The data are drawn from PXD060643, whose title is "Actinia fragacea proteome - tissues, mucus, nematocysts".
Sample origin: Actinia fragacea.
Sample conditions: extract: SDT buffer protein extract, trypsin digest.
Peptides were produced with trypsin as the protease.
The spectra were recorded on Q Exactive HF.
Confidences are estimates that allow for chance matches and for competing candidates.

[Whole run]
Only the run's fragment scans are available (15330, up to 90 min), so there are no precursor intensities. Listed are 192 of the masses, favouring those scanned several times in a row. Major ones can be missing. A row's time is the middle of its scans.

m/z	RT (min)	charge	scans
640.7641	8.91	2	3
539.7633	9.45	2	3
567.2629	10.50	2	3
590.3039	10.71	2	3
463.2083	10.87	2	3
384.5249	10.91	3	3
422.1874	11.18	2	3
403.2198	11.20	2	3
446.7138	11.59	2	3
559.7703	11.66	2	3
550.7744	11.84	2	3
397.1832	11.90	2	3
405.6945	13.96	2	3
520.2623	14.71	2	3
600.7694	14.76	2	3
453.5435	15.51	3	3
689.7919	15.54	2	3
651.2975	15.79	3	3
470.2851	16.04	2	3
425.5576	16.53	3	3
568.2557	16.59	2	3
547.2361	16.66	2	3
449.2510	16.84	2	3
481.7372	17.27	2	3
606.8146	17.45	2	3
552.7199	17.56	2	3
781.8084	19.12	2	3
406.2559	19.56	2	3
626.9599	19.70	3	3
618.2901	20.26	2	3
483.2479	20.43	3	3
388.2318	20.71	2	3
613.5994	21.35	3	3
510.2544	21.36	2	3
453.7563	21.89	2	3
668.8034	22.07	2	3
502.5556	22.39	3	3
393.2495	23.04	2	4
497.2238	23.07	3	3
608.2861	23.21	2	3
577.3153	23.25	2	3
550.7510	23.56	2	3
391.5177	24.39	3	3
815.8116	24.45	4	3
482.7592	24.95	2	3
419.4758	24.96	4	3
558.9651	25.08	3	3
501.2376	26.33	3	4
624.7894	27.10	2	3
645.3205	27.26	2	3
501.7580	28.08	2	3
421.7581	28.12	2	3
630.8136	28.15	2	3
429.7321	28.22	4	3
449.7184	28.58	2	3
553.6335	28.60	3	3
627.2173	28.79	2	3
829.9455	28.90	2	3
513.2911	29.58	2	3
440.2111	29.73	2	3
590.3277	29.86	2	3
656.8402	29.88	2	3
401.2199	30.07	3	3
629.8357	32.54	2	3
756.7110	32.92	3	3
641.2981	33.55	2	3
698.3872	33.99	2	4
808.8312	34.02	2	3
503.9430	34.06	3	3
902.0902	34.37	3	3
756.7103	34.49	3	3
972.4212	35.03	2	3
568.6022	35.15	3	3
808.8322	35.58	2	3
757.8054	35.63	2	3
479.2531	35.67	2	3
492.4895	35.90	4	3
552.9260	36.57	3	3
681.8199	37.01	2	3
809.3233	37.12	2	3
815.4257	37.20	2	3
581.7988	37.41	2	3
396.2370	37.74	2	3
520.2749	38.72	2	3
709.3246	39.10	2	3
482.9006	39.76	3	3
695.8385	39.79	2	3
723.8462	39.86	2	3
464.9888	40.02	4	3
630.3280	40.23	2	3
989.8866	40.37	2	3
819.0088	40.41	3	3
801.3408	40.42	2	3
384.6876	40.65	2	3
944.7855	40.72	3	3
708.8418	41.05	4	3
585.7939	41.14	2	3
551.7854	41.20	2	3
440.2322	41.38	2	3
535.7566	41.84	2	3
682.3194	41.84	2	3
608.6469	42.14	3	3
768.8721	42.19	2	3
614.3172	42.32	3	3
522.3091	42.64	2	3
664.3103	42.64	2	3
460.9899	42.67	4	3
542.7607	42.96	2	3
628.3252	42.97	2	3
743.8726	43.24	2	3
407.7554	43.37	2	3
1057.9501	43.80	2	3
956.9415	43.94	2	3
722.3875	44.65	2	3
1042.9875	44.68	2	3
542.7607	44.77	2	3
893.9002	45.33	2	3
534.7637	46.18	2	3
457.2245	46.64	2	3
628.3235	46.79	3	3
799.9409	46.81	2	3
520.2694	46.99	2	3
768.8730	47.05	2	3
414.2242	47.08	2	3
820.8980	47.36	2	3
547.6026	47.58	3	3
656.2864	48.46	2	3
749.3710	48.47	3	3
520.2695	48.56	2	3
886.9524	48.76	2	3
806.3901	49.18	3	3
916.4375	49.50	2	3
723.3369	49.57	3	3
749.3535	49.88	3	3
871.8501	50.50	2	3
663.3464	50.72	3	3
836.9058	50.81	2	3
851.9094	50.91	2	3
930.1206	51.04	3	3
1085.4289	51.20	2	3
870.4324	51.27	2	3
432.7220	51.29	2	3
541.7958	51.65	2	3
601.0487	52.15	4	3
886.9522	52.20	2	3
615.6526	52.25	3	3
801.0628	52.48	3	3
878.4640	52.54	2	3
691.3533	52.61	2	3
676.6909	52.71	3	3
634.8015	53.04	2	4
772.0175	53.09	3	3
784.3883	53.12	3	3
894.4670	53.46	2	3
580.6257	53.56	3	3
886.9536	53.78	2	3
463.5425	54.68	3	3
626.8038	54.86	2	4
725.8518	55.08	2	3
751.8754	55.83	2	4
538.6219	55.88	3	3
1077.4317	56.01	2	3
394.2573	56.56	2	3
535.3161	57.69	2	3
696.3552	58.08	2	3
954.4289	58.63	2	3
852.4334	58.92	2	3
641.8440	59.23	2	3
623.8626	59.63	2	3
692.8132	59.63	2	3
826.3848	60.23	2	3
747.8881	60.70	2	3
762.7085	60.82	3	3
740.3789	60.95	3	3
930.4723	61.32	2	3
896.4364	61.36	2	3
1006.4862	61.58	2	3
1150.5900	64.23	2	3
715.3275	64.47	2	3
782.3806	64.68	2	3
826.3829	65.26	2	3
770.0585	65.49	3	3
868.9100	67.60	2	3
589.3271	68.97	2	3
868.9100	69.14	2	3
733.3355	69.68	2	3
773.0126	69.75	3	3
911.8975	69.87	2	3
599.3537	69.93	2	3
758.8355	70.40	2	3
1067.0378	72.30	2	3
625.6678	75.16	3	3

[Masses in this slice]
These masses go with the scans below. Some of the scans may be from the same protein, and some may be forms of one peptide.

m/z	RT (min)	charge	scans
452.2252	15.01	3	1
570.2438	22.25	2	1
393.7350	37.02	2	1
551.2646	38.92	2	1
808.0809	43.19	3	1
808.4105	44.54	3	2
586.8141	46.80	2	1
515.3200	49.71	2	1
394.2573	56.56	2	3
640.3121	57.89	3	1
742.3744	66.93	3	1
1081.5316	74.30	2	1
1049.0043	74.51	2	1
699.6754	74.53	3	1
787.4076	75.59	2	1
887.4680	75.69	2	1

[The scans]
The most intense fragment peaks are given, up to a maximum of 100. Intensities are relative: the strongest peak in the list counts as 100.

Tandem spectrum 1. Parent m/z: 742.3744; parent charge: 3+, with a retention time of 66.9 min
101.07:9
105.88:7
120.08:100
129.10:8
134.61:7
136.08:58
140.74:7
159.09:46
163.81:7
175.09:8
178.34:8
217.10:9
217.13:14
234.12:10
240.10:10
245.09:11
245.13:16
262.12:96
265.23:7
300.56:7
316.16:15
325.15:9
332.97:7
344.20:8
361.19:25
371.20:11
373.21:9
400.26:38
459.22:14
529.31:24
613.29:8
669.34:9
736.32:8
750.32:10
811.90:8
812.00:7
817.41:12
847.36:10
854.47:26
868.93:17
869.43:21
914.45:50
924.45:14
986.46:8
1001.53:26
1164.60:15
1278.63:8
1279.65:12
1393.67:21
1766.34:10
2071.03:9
Peptide: FNVQPFVDNYFLPDEPRK
Confidence: 0.99
Other possibilities: none in contention
From: Cholinesterase 2-like (LOC116287340, A0A6P8HBK9, Actinia tenebrosa)
Fragment annotation:
immonium Q: 101.07
immonium F: 120.08
y1-H2O: 129.10
immonium Y: 136.08
int PF-CO: 217.13
a2: 234.12
b2-NH3: 245.09
int PF: 245.13
b2: 262.12
int PFV: 344.20
b3: 361.19
y6++: 371.20
y3: 400.26
int PFVD: 459.22
y4: 529.31
int PFVDNY: 736.32
y13-NH3++: 811.90
y7: 854.47
y14++: 868.93
y14++ 13C: 869.43
y15-NH3++: 924.45
y8: 1001.53
y9: 1164.60
y10: 1278.63
y11: 1393.67

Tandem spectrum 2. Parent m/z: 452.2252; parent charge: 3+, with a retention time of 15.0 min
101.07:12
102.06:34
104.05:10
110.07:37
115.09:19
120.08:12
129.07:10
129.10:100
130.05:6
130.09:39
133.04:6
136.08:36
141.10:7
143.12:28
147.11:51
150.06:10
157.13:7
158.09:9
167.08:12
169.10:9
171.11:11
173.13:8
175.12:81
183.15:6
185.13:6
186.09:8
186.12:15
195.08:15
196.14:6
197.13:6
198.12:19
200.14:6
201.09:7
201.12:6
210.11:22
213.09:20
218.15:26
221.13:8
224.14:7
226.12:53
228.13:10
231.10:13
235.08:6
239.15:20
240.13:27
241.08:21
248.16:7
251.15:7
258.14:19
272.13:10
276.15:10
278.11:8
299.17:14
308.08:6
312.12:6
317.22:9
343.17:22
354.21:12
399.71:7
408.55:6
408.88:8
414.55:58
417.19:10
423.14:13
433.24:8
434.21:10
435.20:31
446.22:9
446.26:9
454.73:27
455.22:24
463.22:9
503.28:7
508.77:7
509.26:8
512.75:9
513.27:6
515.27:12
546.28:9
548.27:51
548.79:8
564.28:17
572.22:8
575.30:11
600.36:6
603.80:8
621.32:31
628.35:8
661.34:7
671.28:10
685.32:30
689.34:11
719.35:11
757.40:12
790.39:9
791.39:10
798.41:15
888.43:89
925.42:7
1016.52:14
Peptide: EEAVQLHN(+0.98)GQTK
Confidence: 0.99
Other possibilities: none in contention
From: a variant or close relative of Cholinesterase 2-like (LOC116287340, A0A6P8HBK9, Actinia tenebrosa)
Fragment annotation:
immonium Q: 101.07
a1: 102.06
immonium H: 110.07
y1-H2O: 129.10
y1-NH3: 130.09
y1: 147.11
a2: 231.10
b2-H2O: 241.08
y2: 248.16
int AVQ: 299.17
b3-H2O: 312.12
y6++: 343.17
y7++: 399.71
y4: 433.24
precursor-H2O+++: 446.22
y8-H2O++: 454.73
y8-NH3++: 455.22
y9++: 513.27
y5: 548.27
y10++: 548.79
y6: 685.32
y7: 798.41

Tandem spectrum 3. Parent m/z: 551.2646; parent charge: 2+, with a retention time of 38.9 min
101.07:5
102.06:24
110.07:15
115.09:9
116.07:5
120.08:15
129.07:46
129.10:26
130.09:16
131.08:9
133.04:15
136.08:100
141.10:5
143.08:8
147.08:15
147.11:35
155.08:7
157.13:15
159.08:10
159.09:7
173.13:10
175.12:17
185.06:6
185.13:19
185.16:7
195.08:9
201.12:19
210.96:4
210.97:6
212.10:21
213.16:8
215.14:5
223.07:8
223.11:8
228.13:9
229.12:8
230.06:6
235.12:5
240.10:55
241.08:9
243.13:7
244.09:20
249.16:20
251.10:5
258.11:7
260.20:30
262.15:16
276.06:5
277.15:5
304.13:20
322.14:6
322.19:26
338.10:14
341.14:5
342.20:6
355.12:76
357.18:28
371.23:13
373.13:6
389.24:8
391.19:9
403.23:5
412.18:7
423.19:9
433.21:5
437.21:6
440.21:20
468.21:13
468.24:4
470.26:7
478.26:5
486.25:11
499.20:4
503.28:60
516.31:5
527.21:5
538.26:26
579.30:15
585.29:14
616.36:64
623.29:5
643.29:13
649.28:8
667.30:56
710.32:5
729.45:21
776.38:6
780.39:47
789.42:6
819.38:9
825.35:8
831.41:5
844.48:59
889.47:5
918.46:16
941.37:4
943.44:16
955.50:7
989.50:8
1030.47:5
Peptide: ASYLEFESR
Confidence: 0.99
Other possibilities: none in contention
From: Coiled-coil domain-containing protein 124-like (LOC116306042, A0A6P8J1B4, Actinia tenebrosa)
Fragment annotation:
immonium E: 102.06
immonium F: 120.08
a2: 131.08
immonium Y: 136.08
b2: 159.08
y1: 175.12
y2: 262.15
b3-H2O: 304.13
b3: 322.14
y3: 391.19
y4: 538.26
y5: 667.30
y6: 780.39
y7: 943.44
y8: 1030.47

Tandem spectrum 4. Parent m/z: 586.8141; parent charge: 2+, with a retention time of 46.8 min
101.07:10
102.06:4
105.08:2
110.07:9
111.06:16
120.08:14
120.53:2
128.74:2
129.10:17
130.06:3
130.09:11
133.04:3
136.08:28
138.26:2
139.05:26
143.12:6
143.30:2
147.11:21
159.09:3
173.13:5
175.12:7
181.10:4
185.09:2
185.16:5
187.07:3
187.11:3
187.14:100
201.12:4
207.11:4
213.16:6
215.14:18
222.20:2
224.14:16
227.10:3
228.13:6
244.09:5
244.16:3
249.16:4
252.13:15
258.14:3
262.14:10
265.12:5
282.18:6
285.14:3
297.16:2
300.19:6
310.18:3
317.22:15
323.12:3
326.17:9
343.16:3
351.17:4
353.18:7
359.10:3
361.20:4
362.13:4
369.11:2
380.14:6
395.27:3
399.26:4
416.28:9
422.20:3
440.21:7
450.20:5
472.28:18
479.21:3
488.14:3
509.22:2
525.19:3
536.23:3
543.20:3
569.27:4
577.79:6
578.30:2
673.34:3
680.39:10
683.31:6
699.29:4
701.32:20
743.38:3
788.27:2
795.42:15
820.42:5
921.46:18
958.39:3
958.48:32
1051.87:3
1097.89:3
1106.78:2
Peptide: TLYDTYVGIK
Confidence: 0.99
Other possibilities: none in contention
From: Uncharacterized protein LOC116291263 (LOC116291263, A0A6P8HH42, Actinia tenebrosa)
Fragment annotation:
y1-H2O: 129.10
y1-NH3: 130.09
immonium Y: 136.08
y1: 147.11
a2: 187.14
b2: 215.14
y3-NH3: 300.19
y3: 317.22
int YDT-H2O: 362.13
int YDT: 380.14
y4-NH3: 399.26
y4: 416.28
int DTYV: 479.21
precursor-NH3++: 578.30
y6: 680.39
y7: 795.42
y8: 958.48

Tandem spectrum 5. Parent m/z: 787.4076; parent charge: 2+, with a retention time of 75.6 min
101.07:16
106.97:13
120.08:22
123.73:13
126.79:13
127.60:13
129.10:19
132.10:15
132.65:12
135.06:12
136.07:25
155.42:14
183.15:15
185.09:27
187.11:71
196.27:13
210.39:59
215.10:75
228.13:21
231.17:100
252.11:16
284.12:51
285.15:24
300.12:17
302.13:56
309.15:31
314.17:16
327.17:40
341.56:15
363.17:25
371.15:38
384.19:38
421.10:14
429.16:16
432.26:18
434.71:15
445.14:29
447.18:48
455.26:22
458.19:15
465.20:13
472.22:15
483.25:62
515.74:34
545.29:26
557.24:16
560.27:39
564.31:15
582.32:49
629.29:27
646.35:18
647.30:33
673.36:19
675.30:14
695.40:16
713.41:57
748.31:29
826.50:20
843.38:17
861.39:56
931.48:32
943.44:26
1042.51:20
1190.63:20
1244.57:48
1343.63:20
Peptide: DVSPGEYLPTQGVVL
Confidence: 0.99
Other possibilities: none in contention
From: Cholinesterase 2-like (LOC116287340, A0A6P8HBK9, Actinia tenebrosa)
Fragment annotation:
immonium Q: 101.07
y1: 132.10
immonium Y: 136.07
a2: 187.11
b2: 215.10
y2: 231.17
b3-H2O: 284.12
int QGV: 285.15
b3: 302.13
int PTQ-H2O: 309.15
int PTQ: 327.17
int SPGE: 371.15
int PTQG: 384.19
int PGEY: 447.18
int PTQGV: 483.25
int PGEYL: 560.27
int PTQGVV: 582.32
y7-H2O: 695.40
y7: 713.41
b7: 748.31
y8: 826.50
b8-H2O: 843.38
b8: 861.39
b12: 1244.57
b13: 1343.63

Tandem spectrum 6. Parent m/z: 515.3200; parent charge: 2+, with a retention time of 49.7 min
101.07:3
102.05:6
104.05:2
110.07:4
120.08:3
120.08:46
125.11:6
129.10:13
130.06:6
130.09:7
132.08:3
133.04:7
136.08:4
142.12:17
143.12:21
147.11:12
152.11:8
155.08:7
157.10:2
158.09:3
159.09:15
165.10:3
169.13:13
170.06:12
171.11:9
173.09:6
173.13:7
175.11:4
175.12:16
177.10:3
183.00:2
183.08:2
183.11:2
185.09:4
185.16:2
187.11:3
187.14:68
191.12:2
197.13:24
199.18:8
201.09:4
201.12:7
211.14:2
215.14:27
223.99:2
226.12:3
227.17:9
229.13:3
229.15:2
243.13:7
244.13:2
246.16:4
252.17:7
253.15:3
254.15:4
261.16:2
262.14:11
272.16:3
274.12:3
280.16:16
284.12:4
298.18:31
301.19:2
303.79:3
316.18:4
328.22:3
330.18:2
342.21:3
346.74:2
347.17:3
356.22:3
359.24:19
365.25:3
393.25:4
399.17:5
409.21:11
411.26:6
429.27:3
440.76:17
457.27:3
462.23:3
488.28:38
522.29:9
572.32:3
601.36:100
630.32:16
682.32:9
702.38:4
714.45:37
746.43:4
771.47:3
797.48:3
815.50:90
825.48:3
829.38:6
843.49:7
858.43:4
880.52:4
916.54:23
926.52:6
Peptide: LTTIIELAR
Confidence: 0.99
Other possibilities: none in contention
From: Adenosine deaminase (LOC116293184, A0A6P8HN78, Actinia tenebrosa)
Fragment annotation:
immonium E: 102.05
y1-NH3: 158.09
y1: 175.12
a2: 187.14
b2-H2O: 197.13
int II-CO: 199.18
b2: 215.14
int II: 227.17
y2-NH3: 229.13
int IE: 243.13
y2: 246.16
b3-H2O: 298.18
y5++: 301.19
b3: 316.18
int TII: 328.22
y3-NH3: 342.21
int IIE: 356.22
y3: 359.24
b4-H2O: 411.26
b4: 429.27
int TIIE: 457.27
y4: 488.28
y5: 601.36
y6: 714.45
y7: 815.50
y8: 916.54

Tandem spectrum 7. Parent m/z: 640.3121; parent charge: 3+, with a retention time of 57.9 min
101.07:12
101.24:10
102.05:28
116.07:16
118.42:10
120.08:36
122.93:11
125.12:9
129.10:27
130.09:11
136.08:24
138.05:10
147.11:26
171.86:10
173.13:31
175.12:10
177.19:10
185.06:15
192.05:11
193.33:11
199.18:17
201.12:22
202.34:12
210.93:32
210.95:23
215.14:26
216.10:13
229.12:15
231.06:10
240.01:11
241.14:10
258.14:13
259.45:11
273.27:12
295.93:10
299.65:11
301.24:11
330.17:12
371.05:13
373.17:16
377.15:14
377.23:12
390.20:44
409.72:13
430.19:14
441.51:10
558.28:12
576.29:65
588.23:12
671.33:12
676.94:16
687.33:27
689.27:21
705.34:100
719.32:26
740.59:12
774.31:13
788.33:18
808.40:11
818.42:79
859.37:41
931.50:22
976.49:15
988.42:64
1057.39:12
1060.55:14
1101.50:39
Peptide: DDSQKDVAEIIESVNEK
Confidence: 0.99
Other possibilities: none in contention
From: Metalloendopeptidase (LOC116288656, A0A6P8H7W8, Actinia tenebrosa)
Fragment annotation:
immonium Q: 101.07
immonium E: 102.05
y1-H2O: 129.10
y1-NH3: 130.09
y1: 147.11
int SQ: 216.10
b2: 231.06
y2-H2O: 258.14
int IES: 330.17
y3-NH3: 373.17
y3: 390.20
y7++: 409.72
b8++: 430.19
y5-H2O: 558.28
y5: 576.29
y6-H2O: 687.33
b6: 689.27
y6: 705.34
b7: 788.33
y7: 818.42
b8: 859.37
y8: 931.50
b9: 988.42
y9: 1060.55
b10: 1101.50

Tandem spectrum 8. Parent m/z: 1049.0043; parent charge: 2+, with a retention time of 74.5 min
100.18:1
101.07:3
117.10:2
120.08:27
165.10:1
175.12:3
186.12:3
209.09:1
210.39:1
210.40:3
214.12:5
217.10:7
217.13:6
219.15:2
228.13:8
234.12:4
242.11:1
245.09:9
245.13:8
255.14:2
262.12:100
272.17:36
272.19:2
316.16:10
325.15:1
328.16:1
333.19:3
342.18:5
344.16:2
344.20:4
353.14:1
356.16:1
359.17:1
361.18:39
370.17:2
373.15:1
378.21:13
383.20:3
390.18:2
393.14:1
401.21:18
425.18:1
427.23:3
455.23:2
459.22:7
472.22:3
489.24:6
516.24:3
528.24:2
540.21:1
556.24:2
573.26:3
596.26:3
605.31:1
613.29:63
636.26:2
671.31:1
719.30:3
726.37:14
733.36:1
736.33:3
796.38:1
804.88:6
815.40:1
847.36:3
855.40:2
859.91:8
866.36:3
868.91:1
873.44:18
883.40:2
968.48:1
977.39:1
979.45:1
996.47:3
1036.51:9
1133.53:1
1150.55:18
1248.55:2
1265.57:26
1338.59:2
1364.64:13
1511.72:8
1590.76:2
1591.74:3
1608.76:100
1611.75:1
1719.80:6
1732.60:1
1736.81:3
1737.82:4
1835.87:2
Relative to scan 1, the neutral mass is about 128.11 Da lighter. Shared peaks include scan 1's b2 and b3. Moved by the same mass: scan 1's y7 to 726.37 (y6 here), y8 to 873.44 (y7 here), y9 to 1036.51 (y8 here), y10 to 1150.55 (y9 here), y11 to 1265.57 (y10 here).
Peptide: FNVQPFVDNYFLPDEPR
Confidence: 0.99
Other possibilities: none in contention
From: Cholinesterase 2-like (LOC116287340, A0A6P8HBK9, Actinia tenebrosa)
Fragment annotation:
immonium Q: 101.07
immonium F: 120.08
y1: 175.12
int NV-CO: 186.12
int NV: 214.12
int PF-CO: 217.13
int VQ: 228.13
a2: 234.12
b2-NH3: 245.09
int PF: 245.13
y2-NH3: 255.14
b2: 262.12
y2: 272.17
a3: 333.19
int NVQ: 342.18
b3-NH3: 344.16
int PFV: 344.20
b3: 361.18
y3-H2O: 383.20
int DNY: 393.14
y3: 401.21
int NYF: 425.18
int PFVD: 459.22
b4-NH3: 472.22
b4: 489.24
y4: 516.24
int DNYF: 540.21
int PFVDN: 573.26
y5-NH3: 596.26
y5: 613.29
y6: 726.37
b6: 733.36
int PFVDNY: 736.33
y13-NH3++: 796.38
y13++: 804.88
b7-NH3: 815.40
y14-H2O++: 859.91
y14++: 868.91
y7: 873.44
y8: 1036.51
y9-NH3: 1133.53
y9: 1150.55
y10-NH3: 1248.55
y10: 1265.57
y11: 1364.64
y12: 1511.72
y13-H2O: 1590.76
y13-NH3: 1591.74
y13: 1608.76
y14-NH3: 1719.80
y14: 1736.81
y14 13C: 1737.82

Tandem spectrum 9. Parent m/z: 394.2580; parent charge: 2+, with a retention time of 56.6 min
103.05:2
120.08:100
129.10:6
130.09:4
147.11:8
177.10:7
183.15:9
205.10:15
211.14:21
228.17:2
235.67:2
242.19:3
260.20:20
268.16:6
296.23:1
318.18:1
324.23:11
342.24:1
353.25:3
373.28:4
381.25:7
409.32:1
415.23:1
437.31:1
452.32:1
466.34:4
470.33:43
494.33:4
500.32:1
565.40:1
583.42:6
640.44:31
Peptide: FGLPLLK
Confidence: 0.99
Other possibilities: none in contention
From: Cholinesterase 2-like (LOC116287340, A0A6P8HBK9, Actinia tenebrosa)
Fragment annotation:
immonium F: 120.08
y1-H2O: 129.10
y1-NH3: 130.09
y1: 147.11
a2: 177.10
int LP-CO: 183.15
b2: 205.10
int LP: 211.14
y4++: 235.67
y2-H2O: 242.19
y2: 260.20
int GLP: 268.16
b3: 318.18
int LPL: 324.23
y3: 373.28
int GLPL: 381.25
b4: 415.23
int LPLL: 437.31
y4-H2O: 452.32
y4: 470.33
y5: 583.42
y6: 640.44

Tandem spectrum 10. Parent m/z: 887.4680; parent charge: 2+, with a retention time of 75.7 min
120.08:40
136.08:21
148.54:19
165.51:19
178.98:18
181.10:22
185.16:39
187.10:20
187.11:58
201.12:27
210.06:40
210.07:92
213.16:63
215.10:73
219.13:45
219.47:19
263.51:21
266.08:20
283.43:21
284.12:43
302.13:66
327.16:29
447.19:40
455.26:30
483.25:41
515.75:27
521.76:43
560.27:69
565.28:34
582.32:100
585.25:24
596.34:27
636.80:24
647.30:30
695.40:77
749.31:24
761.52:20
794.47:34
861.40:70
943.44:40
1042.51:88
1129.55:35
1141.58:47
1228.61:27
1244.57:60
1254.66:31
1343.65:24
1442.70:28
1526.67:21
Relative to scan 5, the neutral mass is about 200.12 Da heavier. The peaks in common include scan 5's b2, b3, b8, b12 and b13.
Peptide: DVSPGEYLPTQGVVLVT
Confidence: 0.99
Other possibilities: none in contention
From: Cholinesterase 2-like (LOC116287340, A0A6P8HBK9, Actinia tenebrosa)
Fragment annotation:
immonium Y: 136.08
a2: 187.11
y2-H2O: 201.12
b2: 215.10
y2: 219.13
b3-H2O: 284.12
b3: 302.13
int PTQ: 327.16
int PGEY: 447.19
int PTQGV: 483.25
int PGEYL: 560.27
int PTQGVV: 582.32
b6: 585.25
b8: 861.40
b12: 1244.57
b13: 1343.65
b14: 1442.70

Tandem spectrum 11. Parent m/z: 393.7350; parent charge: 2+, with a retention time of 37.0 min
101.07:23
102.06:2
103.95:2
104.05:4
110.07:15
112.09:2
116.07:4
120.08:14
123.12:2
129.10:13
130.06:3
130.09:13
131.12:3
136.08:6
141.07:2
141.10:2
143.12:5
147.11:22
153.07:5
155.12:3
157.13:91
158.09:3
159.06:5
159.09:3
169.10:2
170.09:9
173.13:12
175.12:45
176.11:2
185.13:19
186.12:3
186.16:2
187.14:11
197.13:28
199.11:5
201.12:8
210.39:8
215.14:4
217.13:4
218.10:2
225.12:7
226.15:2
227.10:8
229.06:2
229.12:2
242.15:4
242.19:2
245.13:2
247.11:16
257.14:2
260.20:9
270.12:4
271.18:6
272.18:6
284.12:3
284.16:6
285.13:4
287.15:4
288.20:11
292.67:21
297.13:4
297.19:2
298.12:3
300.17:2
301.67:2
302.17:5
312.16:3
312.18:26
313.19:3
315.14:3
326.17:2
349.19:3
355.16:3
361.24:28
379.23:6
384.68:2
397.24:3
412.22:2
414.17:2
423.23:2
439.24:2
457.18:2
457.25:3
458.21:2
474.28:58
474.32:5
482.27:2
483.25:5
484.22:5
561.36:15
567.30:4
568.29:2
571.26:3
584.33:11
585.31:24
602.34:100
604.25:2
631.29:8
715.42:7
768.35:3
Peptide: unassigned

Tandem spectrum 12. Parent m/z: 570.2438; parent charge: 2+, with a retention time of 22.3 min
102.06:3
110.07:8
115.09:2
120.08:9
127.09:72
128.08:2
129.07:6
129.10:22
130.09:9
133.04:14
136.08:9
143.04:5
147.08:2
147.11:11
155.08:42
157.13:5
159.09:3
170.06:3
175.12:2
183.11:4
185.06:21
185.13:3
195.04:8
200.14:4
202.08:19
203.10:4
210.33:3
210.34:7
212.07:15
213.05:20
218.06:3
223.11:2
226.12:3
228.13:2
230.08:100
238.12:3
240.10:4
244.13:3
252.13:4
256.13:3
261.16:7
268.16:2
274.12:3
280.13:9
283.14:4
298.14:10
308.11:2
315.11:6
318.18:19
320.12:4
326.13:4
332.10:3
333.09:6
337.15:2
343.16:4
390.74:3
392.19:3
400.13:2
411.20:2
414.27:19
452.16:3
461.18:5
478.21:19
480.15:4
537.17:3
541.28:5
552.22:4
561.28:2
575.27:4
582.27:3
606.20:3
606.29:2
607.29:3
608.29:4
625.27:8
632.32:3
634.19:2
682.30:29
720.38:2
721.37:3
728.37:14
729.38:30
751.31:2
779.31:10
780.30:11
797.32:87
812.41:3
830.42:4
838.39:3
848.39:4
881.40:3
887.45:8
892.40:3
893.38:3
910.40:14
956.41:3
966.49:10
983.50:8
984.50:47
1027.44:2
Peptide: DNIDGFC(+57.02)GNK
Confidence: 0.99
Other possibilities: none in contention
From: a variant or close relative of Cholinesterase 2-like (LOC116287340, A0A6P8HBK9, Actinia tenebrosa)
Fragment annotation:
immonium F: 120.08
y1-H2O: 129.10
y1-NH3: 130.09
immonium C(cam): 133.04
y1: 147.11
int NI-CO: 200.14
a2: 202.08
b2-H2O: 212.07
b2-NH3: 213.05
int C(+57.02)G: 218.06
int NI: 228.13
b2: 230.08
y2-NH3: 244.13
y2: 261.16
int FC(+57.02): 308.11
y3: 318.18
int DGF: 320.12
b3-NH3: 326.13
int C(+57.02)GN: 332.10
b3: 343.16
y4-NH3: 461.18
y4: 478.21
int DGFC(+57.02): 480.15
y5: 625.27
y6: 682.30
y7-H2O: 779.31
y7-NH3: 780.30
y7: 797.32
y8-H2O: 892.40
y8-NH3: 893.38
y8: 910.40

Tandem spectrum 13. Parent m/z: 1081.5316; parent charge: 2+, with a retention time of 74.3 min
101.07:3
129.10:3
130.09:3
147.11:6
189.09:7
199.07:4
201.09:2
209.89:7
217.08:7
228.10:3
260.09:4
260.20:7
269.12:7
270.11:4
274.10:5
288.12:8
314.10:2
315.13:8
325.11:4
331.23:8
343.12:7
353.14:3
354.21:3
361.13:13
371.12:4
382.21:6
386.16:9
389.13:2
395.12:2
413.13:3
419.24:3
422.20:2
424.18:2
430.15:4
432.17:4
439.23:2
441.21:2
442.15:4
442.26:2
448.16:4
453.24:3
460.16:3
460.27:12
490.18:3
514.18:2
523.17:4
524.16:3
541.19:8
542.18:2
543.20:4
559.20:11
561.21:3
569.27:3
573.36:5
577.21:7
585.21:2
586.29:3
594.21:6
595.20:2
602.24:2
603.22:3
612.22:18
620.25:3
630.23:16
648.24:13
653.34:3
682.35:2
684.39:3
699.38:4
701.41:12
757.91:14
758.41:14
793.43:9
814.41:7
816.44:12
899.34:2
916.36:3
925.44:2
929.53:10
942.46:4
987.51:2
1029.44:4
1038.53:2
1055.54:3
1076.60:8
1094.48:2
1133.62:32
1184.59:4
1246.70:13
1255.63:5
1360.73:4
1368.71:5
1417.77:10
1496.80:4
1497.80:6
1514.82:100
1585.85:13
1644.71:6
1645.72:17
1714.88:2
Peptide: STGDSEAPGNLGFLDQIEALK
Confidence: 0.99
Other possibilities: none in contention
From: Cholinesterase 2-like (LOC116287340, A0A6P8HBK9, Actinia tenebrosa)
Fragment annotation:
immonium Q: 101.07
y1-H2O: 129.10
y1-NH3: 130.09
y1: 147.11
b2: 189.09
int SE-H2O: 199.07
int EA: 201.09
int SE: 217.08
b3-H2O: 228.10
int GDS: 260.09
y2: 260.20
int PGN: 269.12
int SEA-H2O: 270.11
int TGD: 274.10
int SEA: 288.12
y3: 331.23
b4-H2O: 343.12
b4: 361.13
int PGNL: 382.21
int GDSE: 389.13
b5-H2O: 430.15
int PGNLG: 439.23
y4-H2O: 442.26
b5: 448.16
y4: 460.27
b6-H2O: 559.20
y5: 573.36
b6: 577.21
int PGNLGF: 586.29
a7: 620.25
b7-H2O: 630.23
b7: 648.24
y6-NH3: 684.39
y6: 701.41
y14++: 757.91
y14++ 13C: 758.41
y15++: 793.43
y7: 816.44
b10-NH3: 899.34
b10: 916.36
y8: 929.53
b11: 1029.44
y9: 1076.60
y10: 1133.62
y11: 1246.70
y12: 1360.73
y13: 1417.77
y14-H2O: 1496.80
y14-NH3: 1497.80
y14: 1514.82
y15: 1585.85
y16: 1714.88

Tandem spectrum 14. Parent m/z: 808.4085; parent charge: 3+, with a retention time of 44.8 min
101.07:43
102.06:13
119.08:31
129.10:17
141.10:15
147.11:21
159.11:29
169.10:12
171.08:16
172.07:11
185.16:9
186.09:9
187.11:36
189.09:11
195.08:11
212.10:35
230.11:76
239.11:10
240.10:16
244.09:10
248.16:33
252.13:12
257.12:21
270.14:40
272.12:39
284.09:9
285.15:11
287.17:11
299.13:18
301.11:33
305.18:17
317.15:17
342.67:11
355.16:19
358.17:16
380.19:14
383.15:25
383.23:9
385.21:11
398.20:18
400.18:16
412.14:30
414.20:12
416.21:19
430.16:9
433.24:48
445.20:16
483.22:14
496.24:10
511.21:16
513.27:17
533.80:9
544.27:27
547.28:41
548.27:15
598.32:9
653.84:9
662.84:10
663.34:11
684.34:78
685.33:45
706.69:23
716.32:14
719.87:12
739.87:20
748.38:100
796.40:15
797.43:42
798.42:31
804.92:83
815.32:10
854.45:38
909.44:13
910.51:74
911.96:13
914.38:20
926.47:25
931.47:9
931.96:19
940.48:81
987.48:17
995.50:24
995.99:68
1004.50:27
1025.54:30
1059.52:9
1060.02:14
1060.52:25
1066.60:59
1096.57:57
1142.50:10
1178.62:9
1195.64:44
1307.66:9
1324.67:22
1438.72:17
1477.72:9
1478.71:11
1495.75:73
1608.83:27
Peptide: VSTQQGDVLGNEVAVQLHN(+0.98)GQTK
Confidence: 0.90
Other possibilities: VSTQQGDVLGNEVAVQ(+0.98)LHNGQTK - 0.10
From: Cholinesterase 2-like (LOC116287340, A0A6P8HBK9, Actinia tenebrosa)
Fragment annotation under the best match:
immonium Q: 101.07
immonium E: 102.06
y1-H2O: 129.10
y1: 147.11
a2: 159.11
b2-H2O: 169.10
int ST-H2O: 171.08
int GN: 172.07
int QG: 186.09
b2: 187.11
int ST: 189.09
int TQ-H2O: 212.10
int TQ: 230.11
int NE: 244.09
y2: 248.16
int QQ: 257.12
b3-H2O: 270.14
int GDV: 272.12
int LGN: 285.15
int STQ-H2O: 299.13
int QGD: 301.11
int STQ: 317.15
int TQQ: 358.17
int GDVL: 385.21
b4-H2O: 398.20
int QGDV: 400.18
int LGNE: 414.20
b4: 416.21
y4: 433.24
int STQQ: 445.20
y9++: 513.27
b5: 544.27
y5: 548.27
y11++: 598.32
y12-H2O++: 653.84
y12++: 662.84
y12++ 13C: 663.34
y6: 685.33
b7: 716.32
y13++: 719.87
y14-NH3++: 739.87
y14++: 748.38
y15-NH3++: 796.40
y15++: 804.92
y16++: 854.45
y8-NH3: 909.44
y17++: 911.96
y8: 926.47
y18-H2O++: 931.47
y18-NH3++: 931.96
y18++: 940.48
b19-NH3++: 987.48
y19-H2O++: 995.50
b19++: 995.99
y19++: 1004.50
y9: 1025.54
y20-NH3++: 1060.02
y20-NH3++ 13C: 1060.52
y10: 1096.57
y11-NH3: 1178.62
y11: 1195.64
y12-NH3: 1307.66
y12: 1324.67
y13: 1438.72
y14-NH3: 1478.71
y14: 1495.75
y15: 1608.83

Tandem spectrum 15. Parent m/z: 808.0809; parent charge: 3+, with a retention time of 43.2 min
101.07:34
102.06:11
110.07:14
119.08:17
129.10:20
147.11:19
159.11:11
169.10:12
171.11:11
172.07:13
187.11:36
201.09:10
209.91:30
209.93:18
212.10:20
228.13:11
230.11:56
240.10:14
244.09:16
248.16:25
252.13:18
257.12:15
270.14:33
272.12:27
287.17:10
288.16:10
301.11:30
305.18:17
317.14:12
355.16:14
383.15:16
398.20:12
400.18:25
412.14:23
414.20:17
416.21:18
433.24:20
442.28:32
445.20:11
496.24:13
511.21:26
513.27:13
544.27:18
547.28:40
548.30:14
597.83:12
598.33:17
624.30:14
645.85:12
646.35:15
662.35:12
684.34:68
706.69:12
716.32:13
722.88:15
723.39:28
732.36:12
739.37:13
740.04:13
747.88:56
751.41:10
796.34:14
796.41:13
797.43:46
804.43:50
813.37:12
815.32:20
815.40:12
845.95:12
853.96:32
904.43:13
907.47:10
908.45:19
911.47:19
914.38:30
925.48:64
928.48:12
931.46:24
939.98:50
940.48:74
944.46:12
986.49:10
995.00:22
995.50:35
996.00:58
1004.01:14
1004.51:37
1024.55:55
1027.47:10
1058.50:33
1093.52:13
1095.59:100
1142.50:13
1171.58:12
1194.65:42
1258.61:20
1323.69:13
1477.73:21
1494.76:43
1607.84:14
Relative to scan 14, this peptide measures about 0.98 Da lighter. Recurring here: that scan's b2, b4, b5, b7, y1, y2 and y4. Shifted by that mass, divided by the ion's charge: that scan's b19++ to 995.50, y5 to 547.28, y6 to 684.34, y8 to 925.48, y9 to 1024.55.
Peptide: VSTQQGDVLGNEVAVQLHNGQTK
Confidence: 0.98
Other possibilities: none in contention
From: Cholinesterase 2-like (LOC116287340, A0A6P8HBK9, Actinia tenebrosa)
Fragment annotation:
immonium Q: 101.07
immonium E: 102.06
immonium H: 110.07
y1-H2O: 129.10
y1: 147.11
a2: 159.11
b2-H2O: 169.10
int LG: 171.11
int GN: 172.07
b2: 187.11
int TQ-H2O: 212.10
int VQ: 228.13
int TQ: 230.11
int NE: 244.09
y2: 248.16
int QQ: 257.12
b3-H2O: 270.14
int GDV: 272.12
b3: 288.16
int QGD: 301.11
int STQ: 317.14
b4-H2O: 398.20
int QGDV: 400.18
int LGNE: 414.20
b4: 416.21
y4: 433.24
int STQQ: 445.20
b5: 544.27
y5: 547.28
y10++: 548.30
y11++: 597.83
y11++ 13C: 598.33
y12++: 662.35
y6: 684.34
b7: 716.32
y14-NH3++: 739.37
y14++: 747.88
y7: 797.43
y15++: 804.43
y16++: 853.96
y8-H2O: 907.47
y8-NH3: 908.45
y17++: 911.47
y8: 925.48
y18-NH3++: 931.46
y18++: 939.98
y18++ 13C: 940.48
b19-H2O++: 986.49
y19-H2O++: 995.00
b19++: 995.50
b19++ 13C: 996.00
y19++: 1004.01
y9: 1024.55
y10: 1095.59
y11: 1194.65
y12: 1323.69
y14-NH3: 1477.73
y14: 1494.76
y15: 1607.84

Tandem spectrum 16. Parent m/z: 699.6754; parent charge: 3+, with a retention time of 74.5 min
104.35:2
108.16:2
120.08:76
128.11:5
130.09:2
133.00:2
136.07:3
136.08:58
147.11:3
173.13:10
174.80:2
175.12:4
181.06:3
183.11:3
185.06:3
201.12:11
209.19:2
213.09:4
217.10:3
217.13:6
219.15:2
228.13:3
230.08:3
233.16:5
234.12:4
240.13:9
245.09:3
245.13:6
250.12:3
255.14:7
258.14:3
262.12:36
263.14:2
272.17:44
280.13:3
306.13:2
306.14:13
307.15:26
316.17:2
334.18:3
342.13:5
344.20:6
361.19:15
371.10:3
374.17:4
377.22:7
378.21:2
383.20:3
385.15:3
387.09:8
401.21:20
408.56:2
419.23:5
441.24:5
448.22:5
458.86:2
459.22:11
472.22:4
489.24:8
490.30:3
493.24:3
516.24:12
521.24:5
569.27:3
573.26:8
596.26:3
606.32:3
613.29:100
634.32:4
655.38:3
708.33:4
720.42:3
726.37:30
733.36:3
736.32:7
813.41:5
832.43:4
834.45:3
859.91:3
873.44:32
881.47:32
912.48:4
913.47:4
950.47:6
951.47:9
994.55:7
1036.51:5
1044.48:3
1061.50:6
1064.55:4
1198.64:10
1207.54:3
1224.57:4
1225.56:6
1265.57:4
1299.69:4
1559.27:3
Same neutral mass as scan 8, at another charge and at about the same time. The peaks in common include scan 8's y2, y3, y4, y5, y6, y7, y8 and y10.
Peptide: FNVQPFVDNYFLPDEPR
Confidence: 0.99
Other possibilities: none in contention
From: Cholinesterase 2-like (LOC116287340, A0A6P8HBK9, Actinia tenebrosa)
Fragment annotation:
immonium F: 120.08
immonium Y: 136.08
y1: 175.12
int PD: 213.09
int PF-CO: 217.13
int VQ: 228.13
int DN: 230.08
a2: 234.12
b2-NH3: 245.09
int PF: 245.13
y2-NH3: 255.14
b2: 262.12
y2: 272.17
y5++: 307.15
int PDE: 342.13
int PFV: 344.20
b3: 361.19
y3-H2O: 383.20
y3: 401.21
int PFVD: 459.22
b4-NH3: 472.22
b4: 489.24
y4: 516.24
b5-NH3: 569.27
int PFVDN: 573.26
y5-NH3: 596.26
y5: 613.29
y6: 726.37
b6: 733.36
int PFVDNY: 736.32
b7: 832.43
y14-H2O++: 859.91
y7: 873.44
y8: 1036.51
b9-NH3: 1044.48
b9: 1061.50
b10-NH3: 1207.54
b10: 1224.57
y10: 1265.57

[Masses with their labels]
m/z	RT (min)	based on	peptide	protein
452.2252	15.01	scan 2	EEAVQLHN(+0.98)GQTK	a variant or close relative of Cholinesterase 2-like (A0A6P8HBK9)
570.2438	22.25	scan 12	DNIDGFC(+57.02)GNK	a variant or close relative of Cholinesterase 2-like (A0A6P8HBK9)
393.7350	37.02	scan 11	unlabelled	-
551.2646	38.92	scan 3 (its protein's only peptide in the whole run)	ASYLEFESR	Coiled-coil domain-containing protein 124-like (A0A6P8J1B4) (rests on one peptide)
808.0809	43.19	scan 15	VSTQQGDVLGNEVAVQLHNGQTK	Cholinesterase 2-like (A0A6P8HBK9)
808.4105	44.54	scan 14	VSTQQGDVLGNEVAVQLHN(+0.98)GQTK (site uncertain)	Cholinesterase 2-like (A0A6P8HBK9)
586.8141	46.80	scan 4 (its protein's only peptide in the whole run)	TLYDTYVGIK	Uncharacterized protein LOC116291263 (A0A6P8HH42) (rests on one peptide)
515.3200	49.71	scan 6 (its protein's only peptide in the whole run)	LTTIIELAR	Adenosine deaminase (A0A6P8HN78) (rests on one peptide)
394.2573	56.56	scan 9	FGLPLLK	Cholinesterase 2-like (A0A6P8HBK9)
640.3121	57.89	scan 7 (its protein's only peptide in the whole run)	DDSQKDVAEIIESVNEK	Metalloendopeptidase (A0A6P8H7W8) (rests on one peptide)
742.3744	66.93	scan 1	FNVQPFVDNYFLPDEPRK	Cholinesterase 2-like (A0A6P8HBK9)
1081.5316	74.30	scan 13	STGDSEAPGNLGFLDQIEALK	Cholinesterase 2-like (A0A6P8HBK9)
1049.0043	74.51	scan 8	FNVQPFVDNYFLPDEPR	Cholinesterase 2-like (A0A6P8HBK9)
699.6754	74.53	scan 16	FNVQPFVDNYFLPDEPR	Cholinesterase 2-like (A0A6P8HBK9)
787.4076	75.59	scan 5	DVSPGEYLPTQGVVL	Cholinesterase 2-like (A0A6P8HBK9)
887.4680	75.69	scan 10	DVSPGEYLPTQGVVLVT	Cholinesterase 2-like (A0A6P8HBK9)

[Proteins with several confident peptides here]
- Scans 1, 2, 5, 8, 9, 10, 12, 13, 14, 15 and 16: 9 peptides of Cholinesterase 2-like (LOC116287340, A0A6P8HBK9, Actinia tenebrosa) or of its close relatives.